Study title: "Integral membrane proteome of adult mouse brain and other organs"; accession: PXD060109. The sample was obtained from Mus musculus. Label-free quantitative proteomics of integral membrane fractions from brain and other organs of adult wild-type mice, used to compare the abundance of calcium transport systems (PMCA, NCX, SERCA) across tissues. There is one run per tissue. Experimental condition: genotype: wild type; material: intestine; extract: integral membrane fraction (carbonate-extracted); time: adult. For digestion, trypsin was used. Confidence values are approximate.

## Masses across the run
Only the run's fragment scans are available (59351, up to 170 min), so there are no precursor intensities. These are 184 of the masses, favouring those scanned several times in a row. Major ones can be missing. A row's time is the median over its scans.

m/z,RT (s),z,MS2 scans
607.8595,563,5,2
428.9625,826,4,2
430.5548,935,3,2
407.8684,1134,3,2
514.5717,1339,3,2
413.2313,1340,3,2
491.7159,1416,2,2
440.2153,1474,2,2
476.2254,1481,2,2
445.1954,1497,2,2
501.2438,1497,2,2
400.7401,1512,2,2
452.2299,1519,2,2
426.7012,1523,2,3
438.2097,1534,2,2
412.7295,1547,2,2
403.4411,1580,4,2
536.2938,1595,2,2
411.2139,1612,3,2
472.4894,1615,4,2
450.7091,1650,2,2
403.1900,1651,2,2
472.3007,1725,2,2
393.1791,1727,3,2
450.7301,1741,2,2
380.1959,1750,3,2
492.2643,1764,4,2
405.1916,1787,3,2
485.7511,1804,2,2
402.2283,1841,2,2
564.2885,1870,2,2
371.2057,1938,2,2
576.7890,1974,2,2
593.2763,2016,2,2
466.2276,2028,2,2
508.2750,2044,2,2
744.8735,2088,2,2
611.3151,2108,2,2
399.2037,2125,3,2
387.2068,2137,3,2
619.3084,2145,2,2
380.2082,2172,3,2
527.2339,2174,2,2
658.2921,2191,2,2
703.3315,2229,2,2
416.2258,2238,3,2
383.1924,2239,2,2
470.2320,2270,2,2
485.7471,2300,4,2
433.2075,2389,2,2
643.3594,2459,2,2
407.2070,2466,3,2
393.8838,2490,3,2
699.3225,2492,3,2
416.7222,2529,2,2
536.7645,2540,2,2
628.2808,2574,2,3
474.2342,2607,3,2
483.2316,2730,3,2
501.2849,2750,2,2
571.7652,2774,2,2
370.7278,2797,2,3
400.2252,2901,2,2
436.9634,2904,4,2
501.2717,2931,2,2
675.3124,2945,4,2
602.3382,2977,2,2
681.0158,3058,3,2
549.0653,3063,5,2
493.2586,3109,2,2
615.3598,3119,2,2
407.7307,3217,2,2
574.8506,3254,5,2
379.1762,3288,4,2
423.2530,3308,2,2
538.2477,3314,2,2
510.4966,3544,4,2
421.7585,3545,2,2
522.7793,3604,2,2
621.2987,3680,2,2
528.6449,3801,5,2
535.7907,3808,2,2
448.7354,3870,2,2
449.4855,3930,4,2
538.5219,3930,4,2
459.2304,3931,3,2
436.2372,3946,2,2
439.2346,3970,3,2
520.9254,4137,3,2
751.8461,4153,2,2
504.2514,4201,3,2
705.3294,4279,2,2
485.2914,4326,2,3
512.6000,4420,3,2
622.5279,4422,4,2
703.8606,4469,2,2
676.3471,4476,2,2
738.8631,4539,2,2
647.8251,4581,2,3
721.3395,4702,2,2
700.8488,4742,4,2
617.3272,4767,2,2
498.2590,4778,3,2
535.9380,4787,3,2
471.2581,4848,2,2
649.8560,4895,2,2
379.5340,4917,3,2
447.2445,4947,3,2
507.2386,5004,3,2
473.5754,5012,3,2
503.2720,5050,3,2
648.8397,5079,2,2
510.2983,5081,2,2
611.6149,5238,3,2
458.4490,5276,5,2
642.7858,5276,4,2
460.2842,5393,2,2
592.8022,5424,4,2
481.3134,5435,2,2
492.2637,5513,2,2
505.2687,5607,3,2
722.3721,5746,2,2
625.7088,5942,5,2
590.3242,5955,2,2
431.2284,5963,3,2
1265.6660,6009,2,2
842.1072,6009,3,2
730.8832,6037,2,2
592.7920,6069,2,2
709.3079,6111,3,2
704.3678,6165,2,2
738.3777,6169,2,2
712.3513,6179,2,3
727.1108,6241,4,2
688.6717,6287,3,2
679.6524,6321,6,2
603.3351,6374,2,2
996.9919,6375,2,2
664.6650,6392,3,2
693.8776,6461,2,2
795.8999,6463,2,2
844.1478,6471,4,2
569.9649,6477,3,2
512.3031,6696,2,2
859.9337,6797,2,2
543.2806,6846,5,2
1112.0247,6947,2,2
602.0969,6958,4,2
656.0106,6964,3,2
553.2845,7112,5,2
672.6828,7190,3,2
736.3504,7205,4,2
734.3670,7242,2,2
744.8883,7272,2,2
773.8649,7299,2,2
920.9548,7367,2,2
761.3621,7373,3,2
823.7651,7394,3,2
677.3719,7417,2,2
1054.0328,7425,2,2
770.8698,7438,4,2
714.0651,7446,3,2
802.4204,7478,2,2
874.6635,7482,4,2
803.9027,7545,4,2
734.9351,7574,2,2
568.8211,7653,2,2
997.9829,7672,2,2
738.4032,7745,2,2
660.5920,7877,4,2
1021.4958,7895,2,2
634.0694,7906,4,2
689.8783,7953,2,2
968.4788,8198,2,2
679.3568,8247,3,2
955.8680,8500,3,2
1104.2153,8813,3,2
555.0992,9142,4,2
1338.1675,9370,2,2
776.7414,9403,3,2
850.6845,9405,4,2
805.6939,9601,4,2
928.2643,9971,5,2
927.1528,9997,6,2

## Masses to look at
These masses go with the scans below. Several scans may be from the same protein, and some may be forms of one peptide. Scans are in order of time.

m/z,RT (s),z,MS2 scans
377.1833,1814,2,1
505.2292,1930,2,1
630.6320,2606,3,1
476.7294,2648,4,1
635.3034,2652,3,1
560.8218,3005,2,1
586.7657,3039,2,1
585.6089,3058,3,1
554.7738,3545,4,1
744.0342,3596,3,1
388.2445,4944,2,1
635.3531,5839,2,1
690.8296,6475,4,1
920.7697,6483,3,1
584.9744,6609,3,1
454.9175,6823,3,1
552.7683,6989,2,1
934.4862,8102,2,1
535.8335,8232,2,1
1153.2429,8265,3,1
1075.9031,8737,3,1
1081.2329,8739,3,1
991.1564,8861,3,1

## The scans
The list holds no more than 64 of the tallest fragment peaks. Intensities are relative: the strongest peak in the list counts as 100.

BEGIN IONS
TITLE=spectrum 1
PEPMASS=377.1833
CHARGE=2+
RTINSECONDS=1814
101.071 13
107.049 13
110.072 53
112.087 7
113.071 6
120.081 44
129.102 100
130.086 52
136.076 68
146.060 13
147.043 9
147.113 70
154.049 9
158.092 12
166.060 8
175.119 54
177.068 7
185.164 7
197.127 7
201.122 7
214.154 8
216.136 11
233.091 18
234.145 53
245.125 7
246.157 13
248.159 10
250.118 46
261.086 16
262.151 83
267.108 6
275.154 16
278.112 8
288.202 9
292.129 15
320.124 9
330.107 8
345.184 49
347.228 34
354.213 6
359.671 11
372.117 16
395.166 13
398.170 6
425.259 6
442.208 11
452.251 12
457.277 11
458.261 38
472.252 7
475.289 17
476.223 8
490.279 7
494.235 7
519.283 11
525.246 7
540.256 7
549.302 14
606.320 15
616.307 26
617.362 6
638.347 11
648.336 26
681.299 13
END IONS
Assigned peaks:
y1-H2O+	129.10
y1+	147.11
y1-NH3+	130.09
p-CH4SO++	345.18
immonium F	120.08
y5++	275.15
y6+	606.32
y5+	549.30
y4+	452.25
b5-CH4SO+	442.21
y2+	248.16
a2+	177.07
Best match: M[Oxidation]GPGFTK
Match confidence: secure
Runners-up: none in contention
Source protein: Prostaglandin G/H synthase 1 (Ptgs1, P22437)

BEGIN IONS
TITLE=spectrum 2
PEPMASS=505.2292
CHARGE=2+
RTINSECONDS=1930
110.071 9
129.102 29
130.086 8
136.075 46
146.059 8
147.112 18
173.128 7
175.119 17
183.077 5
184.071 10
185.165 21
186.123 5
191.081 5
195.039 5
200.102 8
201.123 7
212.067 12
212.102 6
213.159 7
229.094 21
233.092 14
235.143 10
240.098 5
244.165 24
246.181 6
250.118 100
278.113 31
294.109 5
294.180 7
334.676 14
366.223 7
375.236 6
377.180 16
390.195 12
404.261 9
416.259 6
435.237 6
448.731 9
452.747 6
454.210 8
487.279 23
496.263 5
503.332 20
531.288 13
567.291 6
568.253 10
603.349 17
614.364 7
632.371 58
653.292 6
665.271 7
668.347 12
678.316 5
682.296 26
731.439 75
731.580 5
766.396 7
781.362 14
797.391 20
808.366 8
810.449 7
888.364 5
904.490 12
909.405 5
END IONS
Assigned peaks:
y1-H2O+	129.10
y5+	682.30
b2+	229.09
y1+	147.11
y6+	781.36
b2-NH3+	212.07
y4+	568.25
y1-NH3+	130.09
y3+	454.21
y2+	294.18
y5-NH3+	665.27
Best match: NNVNNC[Carbamidomethyl]FK
Match confidence: probable
Runners-up: none in contention
Source protein: Type 2 lactosamine alpha-2,3-sialyltransferase (St3gal6, Q8VIB3)

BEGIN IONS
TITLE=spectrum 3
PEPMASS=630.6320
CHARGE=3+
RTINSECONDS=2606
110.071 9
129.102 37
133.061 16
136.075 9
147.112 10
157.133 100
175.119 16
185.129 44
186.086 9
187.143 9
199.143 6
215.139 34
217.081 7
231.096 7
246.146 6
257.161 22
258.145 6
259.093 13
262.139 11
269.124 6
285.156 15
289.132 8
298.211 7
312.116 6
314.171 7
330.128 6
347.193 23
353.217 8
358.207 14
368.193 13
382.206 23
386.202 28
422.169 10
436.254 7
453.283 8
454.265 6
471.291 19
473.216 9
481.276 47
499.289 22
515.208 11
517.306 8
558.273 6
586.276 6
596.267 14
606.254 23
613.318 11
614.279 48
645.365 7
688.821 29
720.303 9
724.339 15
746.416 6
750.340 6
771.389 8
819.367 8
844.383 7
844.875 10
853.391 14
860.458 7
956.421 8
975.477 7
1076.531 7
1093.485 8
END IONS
Assigned peaks:
a2+	157.13
b2+	185.13
y12++	688.82
y5+	606.25
y13++	724.34
y15++	853.39
y2+	262.14
y3+	422.17
y15-NH3++	844.88
y6+	720.30
immonium H	110.07
int(PSC[Carbamidomethyl]K)	473.22
y8+	956.42
y9+	1093.49
y7+	819.37
b3+	314.17
y15-H2O++	844.38
int(EEA)	330.13
int(EEA-H2O)	312.12
Best match: AIEEAPSVHHVNPSC[Carbamidomethyl]KD
Match confidence: secure
Runners-up: none in contention
Source protein: Prostaglandin E synthase 2 (Ptges2, Q8BWM0)

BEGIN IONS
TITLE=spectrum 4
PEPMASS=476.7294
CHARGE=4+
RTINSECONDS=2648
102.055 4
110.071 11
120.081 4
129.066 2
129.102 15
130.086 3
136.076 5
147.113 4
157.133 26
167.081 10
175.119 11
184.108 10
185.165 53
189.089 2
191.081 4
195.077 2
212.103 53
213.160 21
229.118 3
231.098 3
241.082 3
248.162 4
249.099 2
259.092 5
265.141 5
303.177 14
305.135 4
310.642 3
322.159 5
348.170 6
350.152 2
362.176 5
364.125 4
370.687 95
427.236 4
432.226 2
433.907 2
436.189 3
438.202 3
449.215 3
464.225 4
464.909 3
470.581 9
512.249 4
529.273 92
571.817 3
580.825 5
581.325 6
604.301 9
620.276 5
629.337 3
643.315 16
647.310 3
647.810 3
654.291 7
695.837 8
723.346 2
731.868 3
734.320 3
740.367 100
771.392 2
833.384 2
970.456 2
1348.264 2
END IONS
Assigned peaks:
a2+	157.13
immonium H	110.07
y12++	695.84
y5+	620.28
immonium E	102.06
y12+++	464.23
y11++ 13C	647.81
y5++	310.64
y3+	436.19
y6+	734.32
y11++	647.31
y8+	970.46
y7+	833.38
Best match: AIEEAPSVHHVNPSC[Carbamidomethyl]KD[Methyl]
Match confidence: outside chance
Runners-up: AIEEAPSVHHVNPSC[Carbamidomethyl]K[Methyl]D - outside chance
Source protein: Prostaglandin E synthase 2 (Ptges2, Q8BWM0), if the peptide is right

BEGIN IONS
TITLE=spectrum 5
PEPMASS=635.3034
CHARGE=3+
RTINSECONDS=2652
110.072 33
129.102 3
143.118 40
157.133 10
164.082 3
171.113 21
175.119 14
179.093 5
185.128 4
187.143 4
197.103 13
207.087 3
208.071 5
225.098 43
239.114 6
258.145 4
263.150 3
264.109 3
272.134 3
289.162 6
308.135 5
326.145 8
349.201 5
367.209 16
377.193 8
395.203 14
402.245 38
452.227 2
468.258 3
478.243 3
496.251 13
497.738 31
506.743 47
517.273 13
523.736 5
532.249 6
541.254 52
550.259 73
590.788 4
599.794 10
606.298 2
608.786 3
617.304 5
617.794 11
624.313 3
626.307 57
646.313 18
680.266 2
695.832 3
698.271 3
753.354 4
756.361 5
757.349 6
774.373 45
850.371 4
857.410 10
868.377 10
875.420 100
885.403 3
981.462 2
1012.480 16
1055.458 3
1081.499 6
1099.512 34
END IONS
Assigned peaks: -
Best match: unidentified

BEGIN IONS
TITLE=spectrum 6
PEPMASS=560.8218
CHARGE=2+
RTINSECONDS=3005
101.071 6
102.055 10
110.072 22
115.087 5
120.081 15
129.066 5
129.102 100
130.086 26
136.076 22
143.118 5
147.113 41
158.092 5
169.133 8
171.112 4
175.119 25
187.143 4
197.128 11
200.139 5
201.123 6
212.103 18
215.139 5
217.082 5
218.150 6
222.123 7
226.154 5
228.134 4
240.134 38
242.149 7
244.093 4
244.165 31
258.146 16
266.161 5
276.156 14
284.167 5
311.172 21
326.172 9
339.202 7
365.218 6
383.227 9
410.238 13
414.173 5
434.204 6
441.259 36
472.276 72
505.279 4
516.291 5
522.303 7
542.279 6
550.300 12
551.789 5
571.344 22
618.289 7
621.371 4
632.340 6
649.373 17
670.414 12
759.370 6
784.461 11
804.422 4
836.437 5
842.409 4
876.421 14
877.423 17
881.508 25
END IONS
Assigned peaks:
y1-H2O+	129.10
y4+	472.28
y1+	147.11
b2+	240.13
y8++	441.26
y1-NH3+	130.09
y8+	881.51
y5+	571.34
int(PNV)	311.17
int(PN)	212.10
b6+	649.37
y2-H2O+	258.15
y2+	276.16
int(PNVV)	410.24
b5+	550.30
y6+	670.41
y7+	784.46
int(VP)	197.13
immonium E	102.06
int(PVE)	326.17
int(VP-CO)	169.13
a5+	522.30
b2-H2O+	222.12
immonium Q	101.07
b6-NH3+	632.34
b4-NH3+	434.20
int(KP)	226.15
a6+	621.37
Best match: [Gln->pyro-Glu]-QKPNVVPVEK
Match confidence: secure
Runners-up: none in contention
Source protein: Tyrosine-protein kinase JAK1 (Jak1, P52332)

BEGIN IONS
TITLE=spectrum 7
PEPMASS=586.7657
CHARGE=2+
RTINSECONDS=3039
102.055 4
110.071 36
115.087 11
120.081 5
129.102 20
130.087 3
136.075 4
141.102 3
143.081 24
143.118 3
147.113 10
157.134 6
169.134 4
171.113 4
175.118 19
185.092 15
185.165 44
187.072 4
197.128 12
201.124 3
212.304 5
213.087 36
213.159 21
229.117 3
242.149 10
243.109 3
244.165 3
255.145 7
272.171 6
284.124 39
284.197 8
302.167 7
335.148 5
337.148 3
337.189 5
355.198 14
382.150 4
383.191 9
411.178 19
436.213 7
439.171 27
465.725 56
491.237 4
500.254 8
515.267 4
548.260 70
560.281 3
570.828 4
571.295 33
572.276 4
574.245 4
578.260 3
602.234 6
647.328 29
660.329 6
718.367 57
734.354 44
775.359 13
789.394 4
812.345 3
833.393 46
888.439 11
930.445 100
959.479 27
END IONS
Assigned peaks: -
Best match: unknown

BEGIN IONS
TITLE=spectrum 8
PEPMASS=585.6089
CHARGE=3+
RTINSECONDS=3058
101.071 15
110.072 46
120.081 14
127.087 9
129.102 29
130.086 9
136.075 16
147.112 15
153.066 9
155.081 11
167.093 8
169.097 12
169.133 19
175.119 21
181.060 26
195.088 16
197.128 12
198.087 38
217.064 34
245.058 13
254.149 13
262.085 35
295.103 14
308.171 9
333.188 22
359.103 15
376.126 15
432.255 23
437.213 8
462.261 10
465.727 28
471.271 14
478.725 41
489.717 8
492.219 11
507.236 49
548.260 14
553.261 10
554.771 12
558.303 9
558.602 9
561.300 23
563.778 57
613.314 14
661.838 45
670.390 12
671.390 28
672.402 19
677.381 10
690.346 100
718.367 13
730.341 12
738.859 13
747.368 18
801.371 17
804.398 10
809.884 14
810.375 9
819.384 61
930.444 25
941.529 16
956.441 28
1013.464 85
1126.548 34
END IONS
Assigned peaks:
y6+	690.35
y9+	1013.46
y7+	819.38
y10++	563.78
y9++	507.24
immonium H	110.07
y12++	661.84
y8++	478.73
b2-CH4SO+	198.09
b2+	262.09
y10+	1126.55
y8+	956.44
y5+	561.30
y4+	432.26
y3+	333.19
y1+	175.12
int(PV-CO)	169.13
y14++	747.37
y7-H2O+	801.37
int(GH)	195.09
b3+	376.13
b3-NH3+	359.10
y11++	613.31
y14-NH3++	738.86
int(GPV)	254.15
b2-NH3+	245.06
y10-H2O++	554.77
int(PV)	197.13
int(GP)	155.08
y15++	804.40
int(LGH)	308.17
int(GP-CO)	127.09
int(GH-CO)	167.09
int(LGHE)	437.21
Best match: M[Oxidation]NNGPVLGHEEEVGTR
Match confidence: secure
Runners-up: none in contention
Source protein: Type 2 lactosamine alpha-2,3-sialyltransferase (St3gal6, Q8VIB3)

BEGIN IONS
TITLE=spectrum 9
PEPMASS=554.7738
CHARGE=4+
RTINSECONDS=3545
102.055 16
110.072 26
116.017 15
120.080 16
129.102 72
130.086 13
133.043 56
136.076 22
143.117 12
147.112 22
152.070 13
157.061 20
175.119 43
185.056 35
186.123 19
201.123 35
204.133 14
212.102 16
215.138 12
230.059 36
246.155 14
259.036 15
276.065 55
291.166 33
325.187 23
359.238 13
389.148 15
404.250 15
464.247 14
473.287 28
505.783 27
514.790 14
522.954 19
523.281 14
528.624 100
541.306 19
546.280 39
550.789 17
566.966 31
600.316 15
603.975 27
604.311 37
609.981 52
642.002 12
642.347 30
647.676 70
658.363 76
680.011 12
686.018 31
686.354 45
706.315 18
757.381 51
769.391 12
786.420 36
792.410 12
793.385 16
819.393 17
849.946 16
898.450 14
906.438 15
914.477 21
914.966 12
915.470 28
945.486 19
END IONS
Assigned peaks:
y14+++	528.62
y6+	658.36
y17+++	647.68
a1+	133.04
b2+	276.07
y16+++	609.98
y18+++ 13C	686.35
y1+	175.12
y7+	786.42
y15+++	566.97
y18+++	686.02
y4+	473.29
y8+	915.47
int(GK)	186.12
y10++	550.79
immonium E	102.06
y15++	849.95
b3+	389.15
y2+	246.16
y3+	359.24
y7-NH3+	769.39
Best match: C[Carbamidomethyl]DLEDERVVGKEQGQNLAR
Match confidence: secure
Runners-up: none in contention
Source protein: Ras-related protein Rap-1A (Rap1a, P62835) (or a close relative)

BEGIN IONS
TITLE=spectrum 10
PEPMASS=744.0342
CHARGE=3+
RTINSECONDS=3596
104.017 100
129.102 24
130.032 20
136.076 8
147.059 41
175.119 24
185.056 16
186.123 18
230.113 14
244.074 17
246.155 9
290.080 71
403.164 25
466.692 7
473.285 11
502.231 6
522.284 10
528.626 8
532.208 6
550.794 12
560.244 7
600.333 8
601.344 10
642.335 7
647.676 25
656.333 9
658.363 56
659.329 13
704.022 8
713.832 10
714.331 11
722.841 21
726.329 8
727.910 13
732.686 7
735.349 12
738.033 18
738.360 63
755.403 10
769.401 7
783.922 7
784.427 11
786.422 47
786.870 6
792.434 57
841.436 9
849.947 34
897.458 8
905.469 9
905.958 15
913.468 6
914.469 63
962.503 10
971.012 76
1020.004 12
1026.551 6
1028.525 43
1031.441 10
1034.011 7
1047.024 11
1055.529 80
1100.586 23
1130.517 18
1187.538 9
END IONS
Compared with scan 9, the neutral mass is about 14.01 Da heavier. Shared peaks include scan 9's y1+, y2+, y4+, y6+, y7+, y10++, y15++ and y17+++. Moved by the same mass: scan 9's b2+ to 290.08, b3+ to 403.16.
Assigned peaks:
y17++	971.01
b2+	290.08
y16++	914.47
p-NH3+++	738.36
y14++	792.43
y6+	658.36
y7+	786.42
y18++	1028.53
a1+	147.06
y15++	849.95
y17+++	647.68
b3+	403.16
y1+	175.12
y10+	1100.59
b12++	722.84
p-H2O+++	738.03
b9+	1130.52
int(GK)	186.12
y16-NH3++	905.96
y13++	727.91
y10++	550.79
y18-NH3++	1020.00
b12-NH3++	714.33
y4+	473.29
y14-NH3++ 13C	784.43
y17-NH3++	962.50
y5+	601.34
y9++	522.28
b8+	1031.44
b12-H2O++	713.83
y2+	246.16
y16-H2O++	905.47
b10+	1187.54
y15-NH3++	841.44
y8-H2O+	897.46
y11++	600.33
y14-NH3++	783.92
y7-NH3+	769.40
b7++	466.69
b4+	532.21
b13++	786.87
Best match: C[Propionamide]DLEDERVVGKEQGQNLAR
Match confidence: probable
Runners-up: none in contention
Source protein: Ras-related protein Rap-1A (Rap1a, P62835) (or a close relative)

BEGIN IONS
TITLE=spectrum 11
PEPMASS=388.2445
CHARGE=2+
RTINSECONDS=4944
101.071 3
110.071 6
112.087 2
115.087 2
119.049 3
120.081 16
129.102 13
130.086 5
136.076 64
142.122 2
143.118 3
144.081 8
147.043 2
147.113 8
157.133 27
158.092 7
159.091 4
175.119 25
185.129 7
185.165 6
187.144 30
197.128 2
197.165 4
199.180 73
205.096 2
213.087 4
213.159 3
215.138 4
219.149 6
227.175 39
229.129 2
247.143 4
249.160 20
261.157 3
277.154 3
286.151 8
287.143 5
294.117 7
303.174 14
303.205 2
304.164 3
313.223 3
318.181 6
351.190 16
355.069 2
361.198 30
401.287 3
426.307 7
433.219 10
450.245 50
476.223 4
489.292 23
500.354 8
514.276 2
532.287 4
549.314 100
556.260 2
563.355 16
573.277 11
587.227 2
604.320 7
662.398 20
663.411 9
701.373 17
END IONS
Assigned peaks:
y5+	549.31
a2+	199.18
y4+	450.25
b2+	227.18
y1+	175.12
y6+	662.40
immonium F	120.08
y3+	303.17
y4-NH3+	433.22
y3-NH3+	286.15
y1-NH3+	158.09
int(VF-CO)	219.15
int(LV-CO)	185.17
y5-NH3+	532.29
int(VF)	247.14
int(VFG)	304.16
int(LV)	213.16
immonium R-NH3	112.09
y2-NH3+	229.13
int(FG)	205.10
Best match: LLVFGAR
Match confidence: secure
Runners-up: none in contention
Source protein: Progestin and adipoQ receptor family member 4 (Paqr4, Q9JJE4)

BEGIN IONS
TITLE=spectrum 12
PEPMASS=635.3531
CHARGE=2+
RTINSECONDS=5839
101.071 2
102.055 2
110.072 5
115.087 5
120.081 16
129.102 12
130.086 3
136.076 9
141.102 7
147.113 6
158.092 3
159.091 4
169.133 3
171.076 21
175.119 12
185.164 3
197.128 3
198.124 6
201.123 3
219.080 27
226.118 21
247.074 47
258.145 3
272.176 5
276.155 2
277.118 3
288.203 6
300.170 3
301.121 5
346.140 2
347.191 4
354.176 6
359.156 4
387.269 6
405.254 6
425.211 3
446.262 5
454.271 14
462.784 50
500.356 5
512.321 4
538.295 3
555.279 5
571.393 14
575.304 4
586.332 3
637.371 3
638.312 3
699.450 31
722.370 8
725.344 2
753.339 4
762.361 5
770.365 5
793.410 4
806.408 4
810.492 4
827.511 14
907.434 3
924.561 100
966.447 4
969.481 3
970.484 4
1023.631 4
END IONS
Assigned peaks: -
Best match: unassigned

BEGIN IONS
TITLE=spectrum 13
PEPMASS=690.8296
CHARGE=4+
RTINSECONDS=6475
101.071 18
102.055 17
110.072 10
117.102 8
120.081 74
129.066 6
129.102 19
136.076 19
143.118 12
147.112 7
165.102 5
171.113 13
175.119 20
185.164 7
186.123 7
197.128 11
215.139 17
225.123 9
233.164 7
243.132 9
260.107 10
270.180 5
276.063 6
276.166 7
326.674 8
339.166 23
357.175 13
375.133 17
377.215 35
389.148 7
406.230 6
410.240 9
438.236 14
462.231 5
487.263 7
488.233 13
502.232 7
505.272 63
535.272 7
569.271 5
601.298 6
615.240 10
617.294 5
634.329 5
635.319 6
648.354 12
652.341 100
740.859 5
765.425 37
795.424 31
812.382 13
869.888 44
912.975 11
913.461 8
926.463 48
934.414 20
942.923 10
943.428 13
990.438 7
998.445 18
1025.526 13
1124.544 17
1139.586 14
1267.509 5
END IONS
Assigned peaks:
y5+	652.34
immonium F	120.08
y4+	505.27
b14++	869.89
y6+	765.43
y3+	377.22
y1+	175.12
b15++	934.41
b16++	998.45
immonium Q	101.07
b3+	375.13
b9+	1124.54
immonium E	102.06
y7-H2O++	438.24
y15-NH3++	943.43
b13++	812.38
int(PTWDD)	615.24
immonium H	110.07
b2+	260.11
y15-H2O++	942.92
y5++	326.67
y4-H2O+	487.26
y2+	276.17
int(C[Carbamidomethyl]DLL)	502.23
int(C[Carbamidomethyl]DL)	389.15
b5+	601.30
y5-NH3+	635.32
int(C[Carbamidomethyl]D)	276.06
y5-H2O+	634.33
Best match: VC[Carbamidomethyl]DLLKEEHPTWDDEQLFQTTR
Match confidence: secure
Runners-up: none in contention
Source protein: Prostaglandin G/H synthase 1 (Ptgs1, P22437)
Probably mixed in: ELNVMFIETSAK (2+), giving y1+ 147.11, b2+ 243.13, b3+ 357.18, y4+ 406.23, y5+ 535.27, y6+ 648.35, y7+ 795.42, y8+ 926.46

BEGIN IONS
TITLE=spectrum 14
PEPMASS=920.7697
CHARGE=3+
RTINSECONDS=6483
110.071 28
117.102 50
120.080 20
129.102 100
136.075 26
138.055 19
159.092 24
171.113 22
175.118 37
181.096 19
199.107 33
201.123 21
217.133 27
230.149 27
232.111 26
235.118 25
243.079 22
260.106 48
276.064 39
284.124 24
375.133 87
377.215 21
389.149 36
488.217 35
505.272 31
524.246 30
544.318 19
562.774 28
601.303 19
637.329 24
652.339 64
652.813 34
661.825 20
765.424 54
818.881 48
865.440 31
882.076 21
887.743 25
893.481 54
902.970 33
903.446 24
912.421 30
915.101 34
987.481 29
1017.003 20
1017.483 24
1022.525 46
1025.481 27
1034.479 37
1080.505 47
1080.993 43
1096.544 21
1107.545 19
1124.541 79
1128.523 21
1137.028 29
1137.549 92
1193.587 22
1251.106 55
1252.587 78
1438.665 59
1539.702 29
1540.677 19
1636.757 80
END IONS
The same neutral mass as scan 13, at another charge and at about the same time. Recurring here: that scan's b3+, b5+, b9+, y1+, y3+, y4+, y5+ and y6+.
Assigned peaks:
y9+	1137.55
b3+	375.13
y13+	1636.76
b9+	1124.54
y10+	1252.59
y5+	652.34
y11+	1438.67
y20++	1251.11
y6+	765.42
y7+	893.48
y13++	818.88
b2+	260.11
y17++	1080.51
y8+	1022.53
int(C[Carbamidomethyl]D)	276.06
y1+	175.12
int(C[Carbamidomethyl]DL)	389.15
b4+	488.22
b11-H2O++	652.81
p-NH3+++	915.10
int(PT)	199.11
y4+	505.27
int(KEEH)	524.25
y12+	1539.70
b8+	987.48
b9++	562.77
immonium H	110.07
a2+	232.11
int(HP)	235.12
y21+++	887.74
immonium W	159.09
y19++	1193.59
int(PT-CO)	171.11
b18++	1128.52
y3+	377.22
a9+	1096.54
b11++	661.83
immonium F	120.08
int(PT-H2O)	181.10
b5+	601.30
Best match: VC[Carbamidomethyl]DLLKEEHPTWDDEQLFQTTR
Match confidence: secure
Runners-up: none in contention
Source protein: Prostaglandin G/H synthase 1 (Ptgs1, P22437)

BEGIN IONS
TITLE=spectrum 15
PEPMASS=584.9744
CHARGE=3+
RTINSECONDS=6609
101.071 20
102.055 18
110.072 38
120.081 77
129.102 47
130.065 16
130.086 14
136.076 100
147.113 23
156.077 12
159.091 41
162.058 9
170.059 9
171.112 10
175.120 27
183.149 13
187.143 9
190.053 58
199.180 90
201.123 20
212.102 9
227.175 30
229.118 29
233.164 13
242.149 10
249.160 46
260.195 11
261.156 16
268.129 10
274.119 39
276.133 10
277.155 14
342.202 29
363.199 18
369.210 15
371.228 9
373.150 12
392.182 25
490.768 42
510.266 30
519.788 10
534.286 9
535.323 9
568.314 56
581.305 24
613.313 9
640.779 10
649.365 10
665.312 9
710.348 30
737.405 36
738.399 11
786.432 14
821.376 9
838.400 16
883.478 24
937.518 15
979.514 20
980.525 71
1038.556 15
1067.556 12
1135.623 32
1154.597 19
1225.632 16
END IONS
Assigned peaks:
a2+	199.18
immonium F	120.08
y8+	980.53
y1-H2O+	129.10
y8++	490.77
immonium W	159.09
immonium H	110.07
b2+	227.18
b4-H2O+	510.27
b3+	342.20
int(LD)	229.12
y7+	883.48
b5-H2O+	581.31
y1+	147.11
int(LD-CO)	201.12
immonium Q	101.07
y10+	1154.60
y2+	261.16
y11+	1225.63
y1-NH3+	130.09
y6+	786.43
int(DWA)	373.15
y9+	1067.56
int(LQ)	242.15
y5+	649.37
int(QF)	276.13
y9++	534.29
y11++	613.31
Best match: LLDWASSPPHLQFNK
Match confidence: secure
Runners-up: none in contention
Source protein: Progestin and adipoQ receptor family member 4 (Paqr4, Q9JJE4)

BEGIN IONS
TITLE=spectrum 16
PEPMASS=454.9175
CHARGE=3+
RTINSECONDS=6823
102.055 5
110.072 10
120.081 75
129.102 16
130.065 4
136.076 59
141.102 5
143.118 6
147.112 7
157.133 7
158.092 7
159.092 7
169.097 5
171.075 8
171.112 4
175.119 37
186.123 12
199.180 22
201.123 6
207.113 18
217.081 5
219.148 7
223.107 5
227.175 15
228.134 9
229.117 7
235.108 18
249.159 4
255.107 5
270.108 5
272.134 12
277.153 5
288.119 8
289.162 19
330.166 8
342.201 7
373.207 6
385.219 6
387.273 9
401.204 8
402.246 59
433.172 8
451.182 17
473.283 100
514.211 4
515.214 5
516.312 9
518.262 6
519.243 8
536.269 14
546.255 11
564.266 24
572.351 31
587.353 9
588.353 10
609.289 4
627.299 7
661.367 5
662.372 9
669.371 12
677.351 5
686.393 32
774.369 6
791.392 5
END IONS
Assigned peaks:
y4+	473.28
immonium Y	136.08
y3+	402.25
y1+	175.12
y6+	686.39
y5+	572.35
b5+	564.27
int(LL-CO)	199.18
y2+	289.16
b2+	235.11
a2+	207.11
b4+	451.18
int(LL)	227.18
a5+	536.27
y2-NH3+	272.13
y6-NH3+	669.37
b5-H2O+	546.26
int(LN)	228.13
int(TDL)	330.17
b4-H2O+	433.17
int(ATDL)	401.20
int(ATD)	288.12
y1-NH3+	158.09
int(DL)	229.12
int(DLL)	342.20
int(DL-CO)	201.12
b7-NH3+	774.37
int(VA-CO)	143.12
y3-NH3+	385.22
b6+	677.35
b7+	791.39
int(TD)	217.08
int(ATD-H2O)	270.11
int(VA)	171.11
Best match: YATDLLNVALNR
Match confidence: secure
Runners-up: none in contention
Source protein: 3-keto-steroid reductase/17-beta-hydroxysteroid dehydrogenase 7 (Hsd17b7, O88736)

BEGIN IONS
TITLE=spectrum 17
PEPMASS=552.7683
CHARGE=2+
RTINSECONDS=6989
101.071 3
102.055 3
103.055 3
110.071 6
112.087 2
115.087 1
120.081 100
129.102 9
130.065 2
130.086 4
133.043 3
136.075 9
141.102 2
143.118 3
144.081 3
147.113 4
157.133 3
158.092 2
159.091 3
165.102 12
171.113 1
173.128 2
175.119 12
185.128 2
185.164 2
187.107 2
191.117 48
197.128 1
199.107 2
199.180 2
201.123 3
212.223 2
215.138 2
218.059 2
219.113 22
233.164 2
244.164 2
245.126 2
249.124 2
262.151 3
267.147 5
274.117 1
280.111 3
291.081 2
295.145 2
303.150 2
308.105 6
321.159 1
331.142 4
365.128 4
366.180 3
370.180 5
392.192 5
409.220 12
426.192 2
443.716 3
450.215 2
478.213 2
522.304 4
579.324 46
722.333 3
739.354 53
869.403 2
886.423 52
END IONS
Assigned peaks:
immonium F	120.08
y6+	739.35
y7+	886.42
a2+	191.12
y5+	579.32
b2+	219.11
y1+	175.12
y3+	409.22
int(FC[Carbamidomethyl])	308.11
y3-NH3+	392.19
int(FF-CO)	267.15
y6++	370.18
int(C[Carbamidomethyl]GI)	331.14
int(FC[Carbamidomethyl]G)	365.13
y4+	522.30
immonium C(cam)	133.04
int(FC[Carbamidomethyl]-CO)	280.11
y2+	262.15
y6-NH3+	722.33
y7++	443.72
int(GI-CO)	143.12
b3+	366.18
int(FC[Carbamidomethyl]GI)	478.21
int(C[Carbamidomethyl]G)	218.06
y2-NH3+	245.13
immonium R-NH3	112.09
y1-NH3+	158.09
int(FF)	295.15
y7-NH3+	869.40
int(GI)	171.11
Best match: AFFC[Carbamidomethyl]GIFSR
Match confidence: secure
Runners-up: none in contention
Source protein: 3-keto-steroid reductase/17-beta-hydroxysteroid dehydrogenase 7 (Hsd17b7, O88736)

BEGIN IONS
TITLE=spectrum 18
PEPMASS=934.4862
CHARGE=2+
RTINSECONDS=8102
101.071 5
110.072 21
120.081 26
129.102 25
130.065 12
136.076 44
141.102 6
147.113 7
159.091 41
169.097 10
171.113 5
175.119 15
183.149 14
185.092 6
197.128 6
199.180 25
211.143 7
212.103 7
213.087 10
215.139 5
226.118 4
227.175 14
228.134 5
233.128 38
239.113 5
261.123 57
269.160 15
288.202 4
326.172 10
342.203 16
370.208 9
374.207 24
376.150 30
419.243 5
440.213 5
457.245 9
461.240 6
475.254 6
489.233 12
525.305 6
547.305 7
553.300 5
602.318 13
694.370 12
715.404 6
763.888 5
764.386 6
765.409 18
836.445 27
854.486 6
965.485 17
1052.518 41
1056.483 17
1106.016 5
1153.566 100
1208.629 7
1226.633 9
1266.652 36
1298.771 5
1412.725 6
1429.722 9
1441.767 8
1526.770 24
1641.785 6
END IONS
Assigned peaks:
y10+	1153.57
int(PY)	261.12
immonium Y	136.08
y9+	1052.52
int(PY-CO)	233.13
y11+	1266.65
int(DPY)	376.15
y7+	836.45
immonium F	120.08
a2+	199.18
int(PYI)	374.21
y13+	1526.77
y6+	765.41
y8+	965.49
b3+	342.20
y1+	175.12
b2+	227.18
b5+	602.32
y5+	694.37
int(LDPY)	489.23
int(DP)	213.09
int(LDP)	326.17
y12+	1429.72
y4+	547.31
y14+	1641.79
b6+	715.40
int(DP-CO)	185.09
int(PYIT)	475.25
y13++ 13C	764.39
int(IT-H2O)	197.13
y3+	419.24
int(IT)	215.14
immonium Q	101.07
y13++	763.89
y2+	288.20
Best match: ILDPYITSEAAFQMLR
Match confidence: secure
Runners-up: none in contention
Source protein: Type 2 lactosamine alpha-2,3-sialyltransferase (St3gal6, Q8VIB3)

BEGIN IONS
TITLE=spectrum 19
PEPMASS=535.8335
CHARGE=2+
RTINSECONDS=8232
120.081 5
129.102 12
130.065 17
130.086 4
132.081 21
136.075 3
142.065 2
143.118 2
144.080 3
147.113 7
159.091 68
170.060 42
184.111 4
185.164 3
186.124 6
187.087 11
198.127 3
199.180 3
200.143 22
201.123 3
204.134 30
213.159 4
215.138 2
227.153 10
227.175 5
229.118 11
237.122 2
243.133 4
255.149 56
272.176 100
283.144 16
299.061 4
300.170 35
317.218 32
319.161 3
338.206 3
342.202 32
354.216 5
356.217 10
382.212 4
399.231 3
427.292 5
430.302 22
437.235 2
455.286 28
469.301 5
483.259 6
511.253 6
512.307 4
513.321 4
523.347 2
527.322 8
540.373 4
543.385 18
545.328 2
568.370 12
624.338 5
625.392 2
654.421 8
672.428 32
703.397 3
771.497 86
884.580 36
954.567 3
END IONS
Assigned peaks:
a2+	272.18
y7+	771.50
immonium W	159.09
y8+	884.58
b2+	300.17
y6+	672.43
y3+	317.22
int(LVE)	342.20
y2+	204.13
int(LVEI)	455.29
y4+	430.30
y5+	543.39
y1-H2O+	129.10
int(VE)	229.12
int(EIL)	356.22
p-NH3++	527.32
y6-H2O+	654.42
y1+	147.11
y2-H2O+	186.12
int(IL)	227.18
int(EILL)	469.30
int(LV)	213.16
y1-NH3+	130.09
int(EI)	243.13
int(IL-CO)	199.18
int(LV-CO)	185.16
int(EIL-H2O)	338.21
int(VE-CO)	201.12
int(EI-CO)	215.14
Best match: WLVEILLGK
Match confidence: secure
Runners-up: none in contention
Source protein: Type 2 lactosamine alpha-2,3-sialyltransferase (St3gal6, Q8VIB3)

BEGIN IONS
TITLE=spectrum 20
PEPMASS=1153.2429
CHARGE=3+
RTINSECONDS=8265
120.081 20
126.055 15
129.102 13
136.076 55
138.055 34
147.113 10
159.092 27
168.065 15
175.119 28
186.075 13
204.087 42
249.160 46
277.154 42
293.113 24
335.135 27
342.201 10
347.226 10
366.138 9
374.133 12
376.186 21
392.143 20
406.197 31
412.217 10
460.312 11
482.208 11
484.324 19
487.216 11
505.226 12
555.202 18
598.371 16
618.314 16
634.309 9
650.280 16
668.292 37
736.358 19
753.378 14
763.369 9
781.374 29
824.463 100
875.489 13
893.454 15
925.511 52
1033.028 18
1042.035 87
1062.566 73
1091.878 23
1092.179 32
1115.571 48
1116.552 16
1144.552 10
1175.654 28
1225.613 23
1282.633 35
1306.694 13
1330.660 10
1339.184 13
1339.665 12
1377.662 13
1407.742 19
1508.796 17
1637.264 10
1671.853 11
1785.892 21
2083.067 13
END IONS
Assigned peaks:
y7+	824.46
y18++	1042.04
y9+	1062.57
immonium Y	136.08
y8+	925.51
y19++	1115.57
a2+	249.16
b2+	277.15
b5+	668.29
y22++	1282.63
b3+	406.20
b6+	781.37
y1+	175.12
y10+	1175.65
int(NGY)	335.14
int(YE)	293.11
y21++	1225.61
y15+	1785.89
int(FDL)	376.19
int(EFD)	392.14
immonium F	120.08
y12+	1407.74
y4+	484.32
y18-H2O++	1033.03
y13+	1508.80
b5-H2O+	650.28
y5+	598.37
y15++	893.45
a6+	753.38
y11+	1306.69
y23++	1339.18
y18+	2083.07
int(EFD-H2O)	374.13
int(EFDL)	505.23
y14+	1671.85
y23-NH3++	1330.66
int(DLI)	342.20
int(PTVN)	412.22
b6-H2O+	763.37
Best match: LYEFDLINGYFPTVNYTTMIHTPENPVIR
Match confidence: secure
Runners-up: none in contention
Source protein: Lanosterol 14-alpha demethylase (Cyp51a1, Q8K0C4)

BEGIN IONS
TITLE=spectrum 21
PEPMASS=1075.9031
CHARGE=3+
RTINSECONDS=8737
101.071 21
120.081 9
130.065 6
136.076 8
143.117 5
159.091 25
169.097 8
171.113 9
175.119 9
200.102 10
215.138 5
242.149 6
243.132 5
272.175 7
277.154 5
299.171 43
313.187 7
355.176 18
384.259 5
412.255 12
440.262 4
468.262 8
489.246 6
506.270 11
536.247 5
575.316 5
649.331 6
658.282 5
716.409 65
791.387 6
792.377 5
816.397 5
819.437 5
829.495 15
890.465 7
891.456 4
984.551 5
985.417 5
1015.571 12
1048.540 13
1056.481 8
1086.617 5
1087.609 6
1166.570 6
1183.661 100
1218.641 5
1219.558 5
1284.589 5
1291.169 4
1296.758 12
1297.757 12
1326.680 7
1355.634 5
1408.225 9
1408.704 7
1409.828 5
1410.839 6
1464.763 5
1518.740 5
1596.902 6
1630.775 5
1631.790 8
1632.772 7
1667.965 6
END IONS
Assigned peaks:
y10+	1183.66
y6+	716.41
b3+	299.17
immonium W	159.09
immonium Q	101.07
int(PAW)	355.18
y7+	829.50
y8+	1015.57
b4+	412.26
y4+	506.27
int(AQ)	200.10
y1+	175.12
immonium F	120.08
b2+	171.11
b16+ 13C	1631.79
int(LPAW)	468.26
int(PA)	169.10
immonium Y	136.08
int(AQL)	313.19
int(QL)	242.15
y4-NH3+	489.25
y12+ 13C	1410.84
y12+	1409.83
y9+	1086.62
int(LY)	277.15
b16+	1630.78
b5+	575.32
a2+	143.12
a4+	384.26
Best match: VAQLYADLDGGFTHAAWLLPAWLPLPSFR
Match confidence: secure
Runners-up: none in contention
Source protein: Lanosterol 14-alpha demethylase (Cyp51a1, Q8K0C4)

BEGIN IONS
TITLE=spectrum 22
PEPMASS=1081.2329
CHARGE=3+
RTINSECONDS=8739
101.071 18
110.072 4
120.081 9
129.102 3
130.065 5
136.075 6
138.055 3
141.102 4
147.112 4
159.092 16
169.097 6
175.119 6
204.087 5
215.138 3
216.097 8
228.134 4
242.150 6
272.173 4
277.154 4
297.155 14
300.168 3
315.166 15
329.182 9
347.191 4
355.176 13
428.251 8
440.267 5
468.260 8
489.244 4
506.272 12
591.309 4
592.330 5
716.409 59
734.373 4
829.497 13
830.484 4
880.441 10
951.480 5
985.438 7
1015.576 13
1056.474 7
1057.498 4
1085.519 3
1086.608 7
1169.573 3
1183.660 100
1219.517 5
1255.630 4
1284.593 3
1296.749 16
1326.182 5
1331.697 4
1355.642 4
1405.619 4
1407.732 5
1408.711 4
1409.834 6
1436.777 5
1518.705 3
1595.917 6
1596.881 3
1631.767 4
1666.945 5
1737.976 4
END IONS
Assigned peaks: -
Best match: unassigned

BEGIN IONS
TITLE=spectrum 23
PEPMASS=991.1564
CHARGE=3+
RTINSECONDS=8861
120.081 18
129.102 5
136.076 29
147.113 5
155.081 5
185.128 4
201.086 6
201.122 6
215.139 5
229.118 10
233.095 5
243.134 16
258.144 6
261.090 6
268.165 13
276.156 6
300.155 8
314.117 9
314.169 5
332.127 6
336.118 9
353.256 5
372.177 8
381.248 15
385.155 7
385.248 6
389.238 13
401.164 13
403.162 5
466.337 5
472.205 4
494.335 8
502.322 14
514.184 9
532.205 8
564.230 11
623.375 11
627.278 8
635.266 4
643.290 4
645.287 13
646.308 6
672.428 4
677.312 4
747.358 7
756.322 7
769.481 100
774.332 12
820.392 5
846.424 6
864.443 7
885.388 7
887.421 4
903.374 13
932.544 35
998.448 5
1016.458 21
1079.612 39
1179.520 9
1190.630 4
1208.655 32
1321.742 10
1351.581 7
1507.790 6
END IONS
Assigned peaks:
y7+	769.48
y9+	1079.61
y8+	932.54
y10+	1208.66
immonium Y	136.08
b9+	1016.46
immonium F	120.08
int(EL)	243.13
int(PGLL)	381.25
y4+	502.32
b8+	903.37
int(PGL)	268.17
int(GDID)	401.16
b6+	645.29
y3+	389.24
b7+	774.33
int(PGLLLE)	623.38
int(DI)	229.12
y11+	1321.74
int(YGD)	336.12
b3-H2O+	314.12
b10+	1179.52
b5+	532.21
int(PGLLL)	494.34
int(ELE)	372.18
int(IDA)	300.16
b6-H2O+	627.28
b4-H2O+	385.16
b7-H2O+	756.32
b12+	1351.58
y2+	276.16
y13+	1507.79
b3+	332.13
b2+	261.09
y7++	385.25
int(AE)	201.09
y2-H2O+	258.14
int(DI-CO)	201.12
int(EL-CO)	215.14
b4+	403.16
y1+	147.11
a2+	233.10
b9-H2O+	998.45
int(AEL)	314.17
int(PG)	155.08
y1-H2O+	129.10
int(AL)	185.13
y6+	672.43
Best match: EMAAELEELYGDIDALEFYPGLLLEK
Match confidence: secure
Runners-up: none in contention
Source protein: Prostaglandin G/H synthase 1 (Ptgs1, P22437)

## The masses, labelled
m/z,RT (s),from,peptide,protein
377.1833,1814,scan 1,M[Oxidation]GPGFTK,Ptgs1
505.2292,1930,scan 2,NNVNNC[Carbamidomethyl]FK,St3gal6
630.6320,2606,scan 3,AIEEAPSVHHVNPSC[Carbamidomethyl]KD,Ptges2
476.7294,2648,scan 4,AIEEAPSVHHVNPSC[Carbamidomethyl]KD[Methyl] (only a guess),"Ptges2, if the peptide is right"
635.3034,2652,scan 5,unknown,-
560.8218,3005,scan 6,[Gln->pyro-Glu]-QKPNVVPVEK,Jak1
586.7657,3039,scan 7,unknown,-
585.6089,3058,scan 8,M[Oxidation]NNGPVLGHEEEVGTR,St3gal6
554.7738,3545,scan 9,C[Carbamidomethyl]DLEDERVVGKEQGQNLAR,Rap1a (or a close relative)
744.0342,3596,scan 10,C[Propionamide]DLEDERVVGKEQGQNLAR,Rap1a (or a close relative)
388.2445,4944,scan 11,LLVFGAR,Paqr4
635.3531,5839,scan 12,unknown,-
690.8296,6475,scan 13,VC[Carbamidomethyl]DLLKEEHPTWDDEQLFQTTR,Ptgs1
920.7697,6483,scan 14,VC[Carbamidomethyl]DLLKEEHPTWDDEQLFQTTR,Ptgs1
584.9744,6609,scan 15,LLDWASSPPHLQFNK,Paqr4
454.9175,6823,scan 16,YATDLLNVALNR,Hsd17b7
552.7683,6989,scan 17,AFFC[Carbamidomethyl]GIFSR,Hsd17b7
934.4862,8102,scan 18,ILDPYITSEAAFQMLR,St3gal6
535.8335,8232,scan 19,WLVEILLGK,St3gal6
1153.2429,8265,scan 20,LYEFDLINGYFPTVNYTTMIHTPENPVIR,Cyp51a1
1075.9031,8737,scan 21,VAQLYADLDGGFTHAAWLLPAWLPLPSFR,Cyp51a1
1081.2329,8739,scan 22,unknown,-
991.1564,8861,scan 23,EMAAELEELYGDIDALEFYPGLLLEK,Ptgs1

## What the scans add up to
- Scans 1, 13, 14 and 23: 3 peptides of Prostaglandin G/H synthase 1 (Ptgs1, P22437). These scans cover residues 218-224, 314-335 and 488-513 of its 602 residues.
- Scans 2, 8, 18 and 19: 4 peptides of Type 2 lactosamine alpha-2,3-sialyltransferase (St3gal6, Q8VIB3). These scans cover residues 40-47, 145-160, 196-204 and 228-243 of its 329 residues.
- Scans 11 and 15: 2 peptides of Progestin and adipoQ receptor family member 4 (Paqr4, Q9JJE4). These scans cover residues 9-23 and 185-191 of its 273 residues.
- Scans 16 and 17: 2 peptides of 3-keto-steroid reductase/17-beta-hydroxysteroid dehydrogenase 7 (Hsd17b7, O88736). These scans cover residues 103-111 and 198-209 of its 334 residues.
- Scans 20 and 21: 2 peptides of Lanosterol 14-alpha demethylase (Cyp51a1, Q8K0C4). These scans cover residues 223-251 and 469-497 of its 503 residues.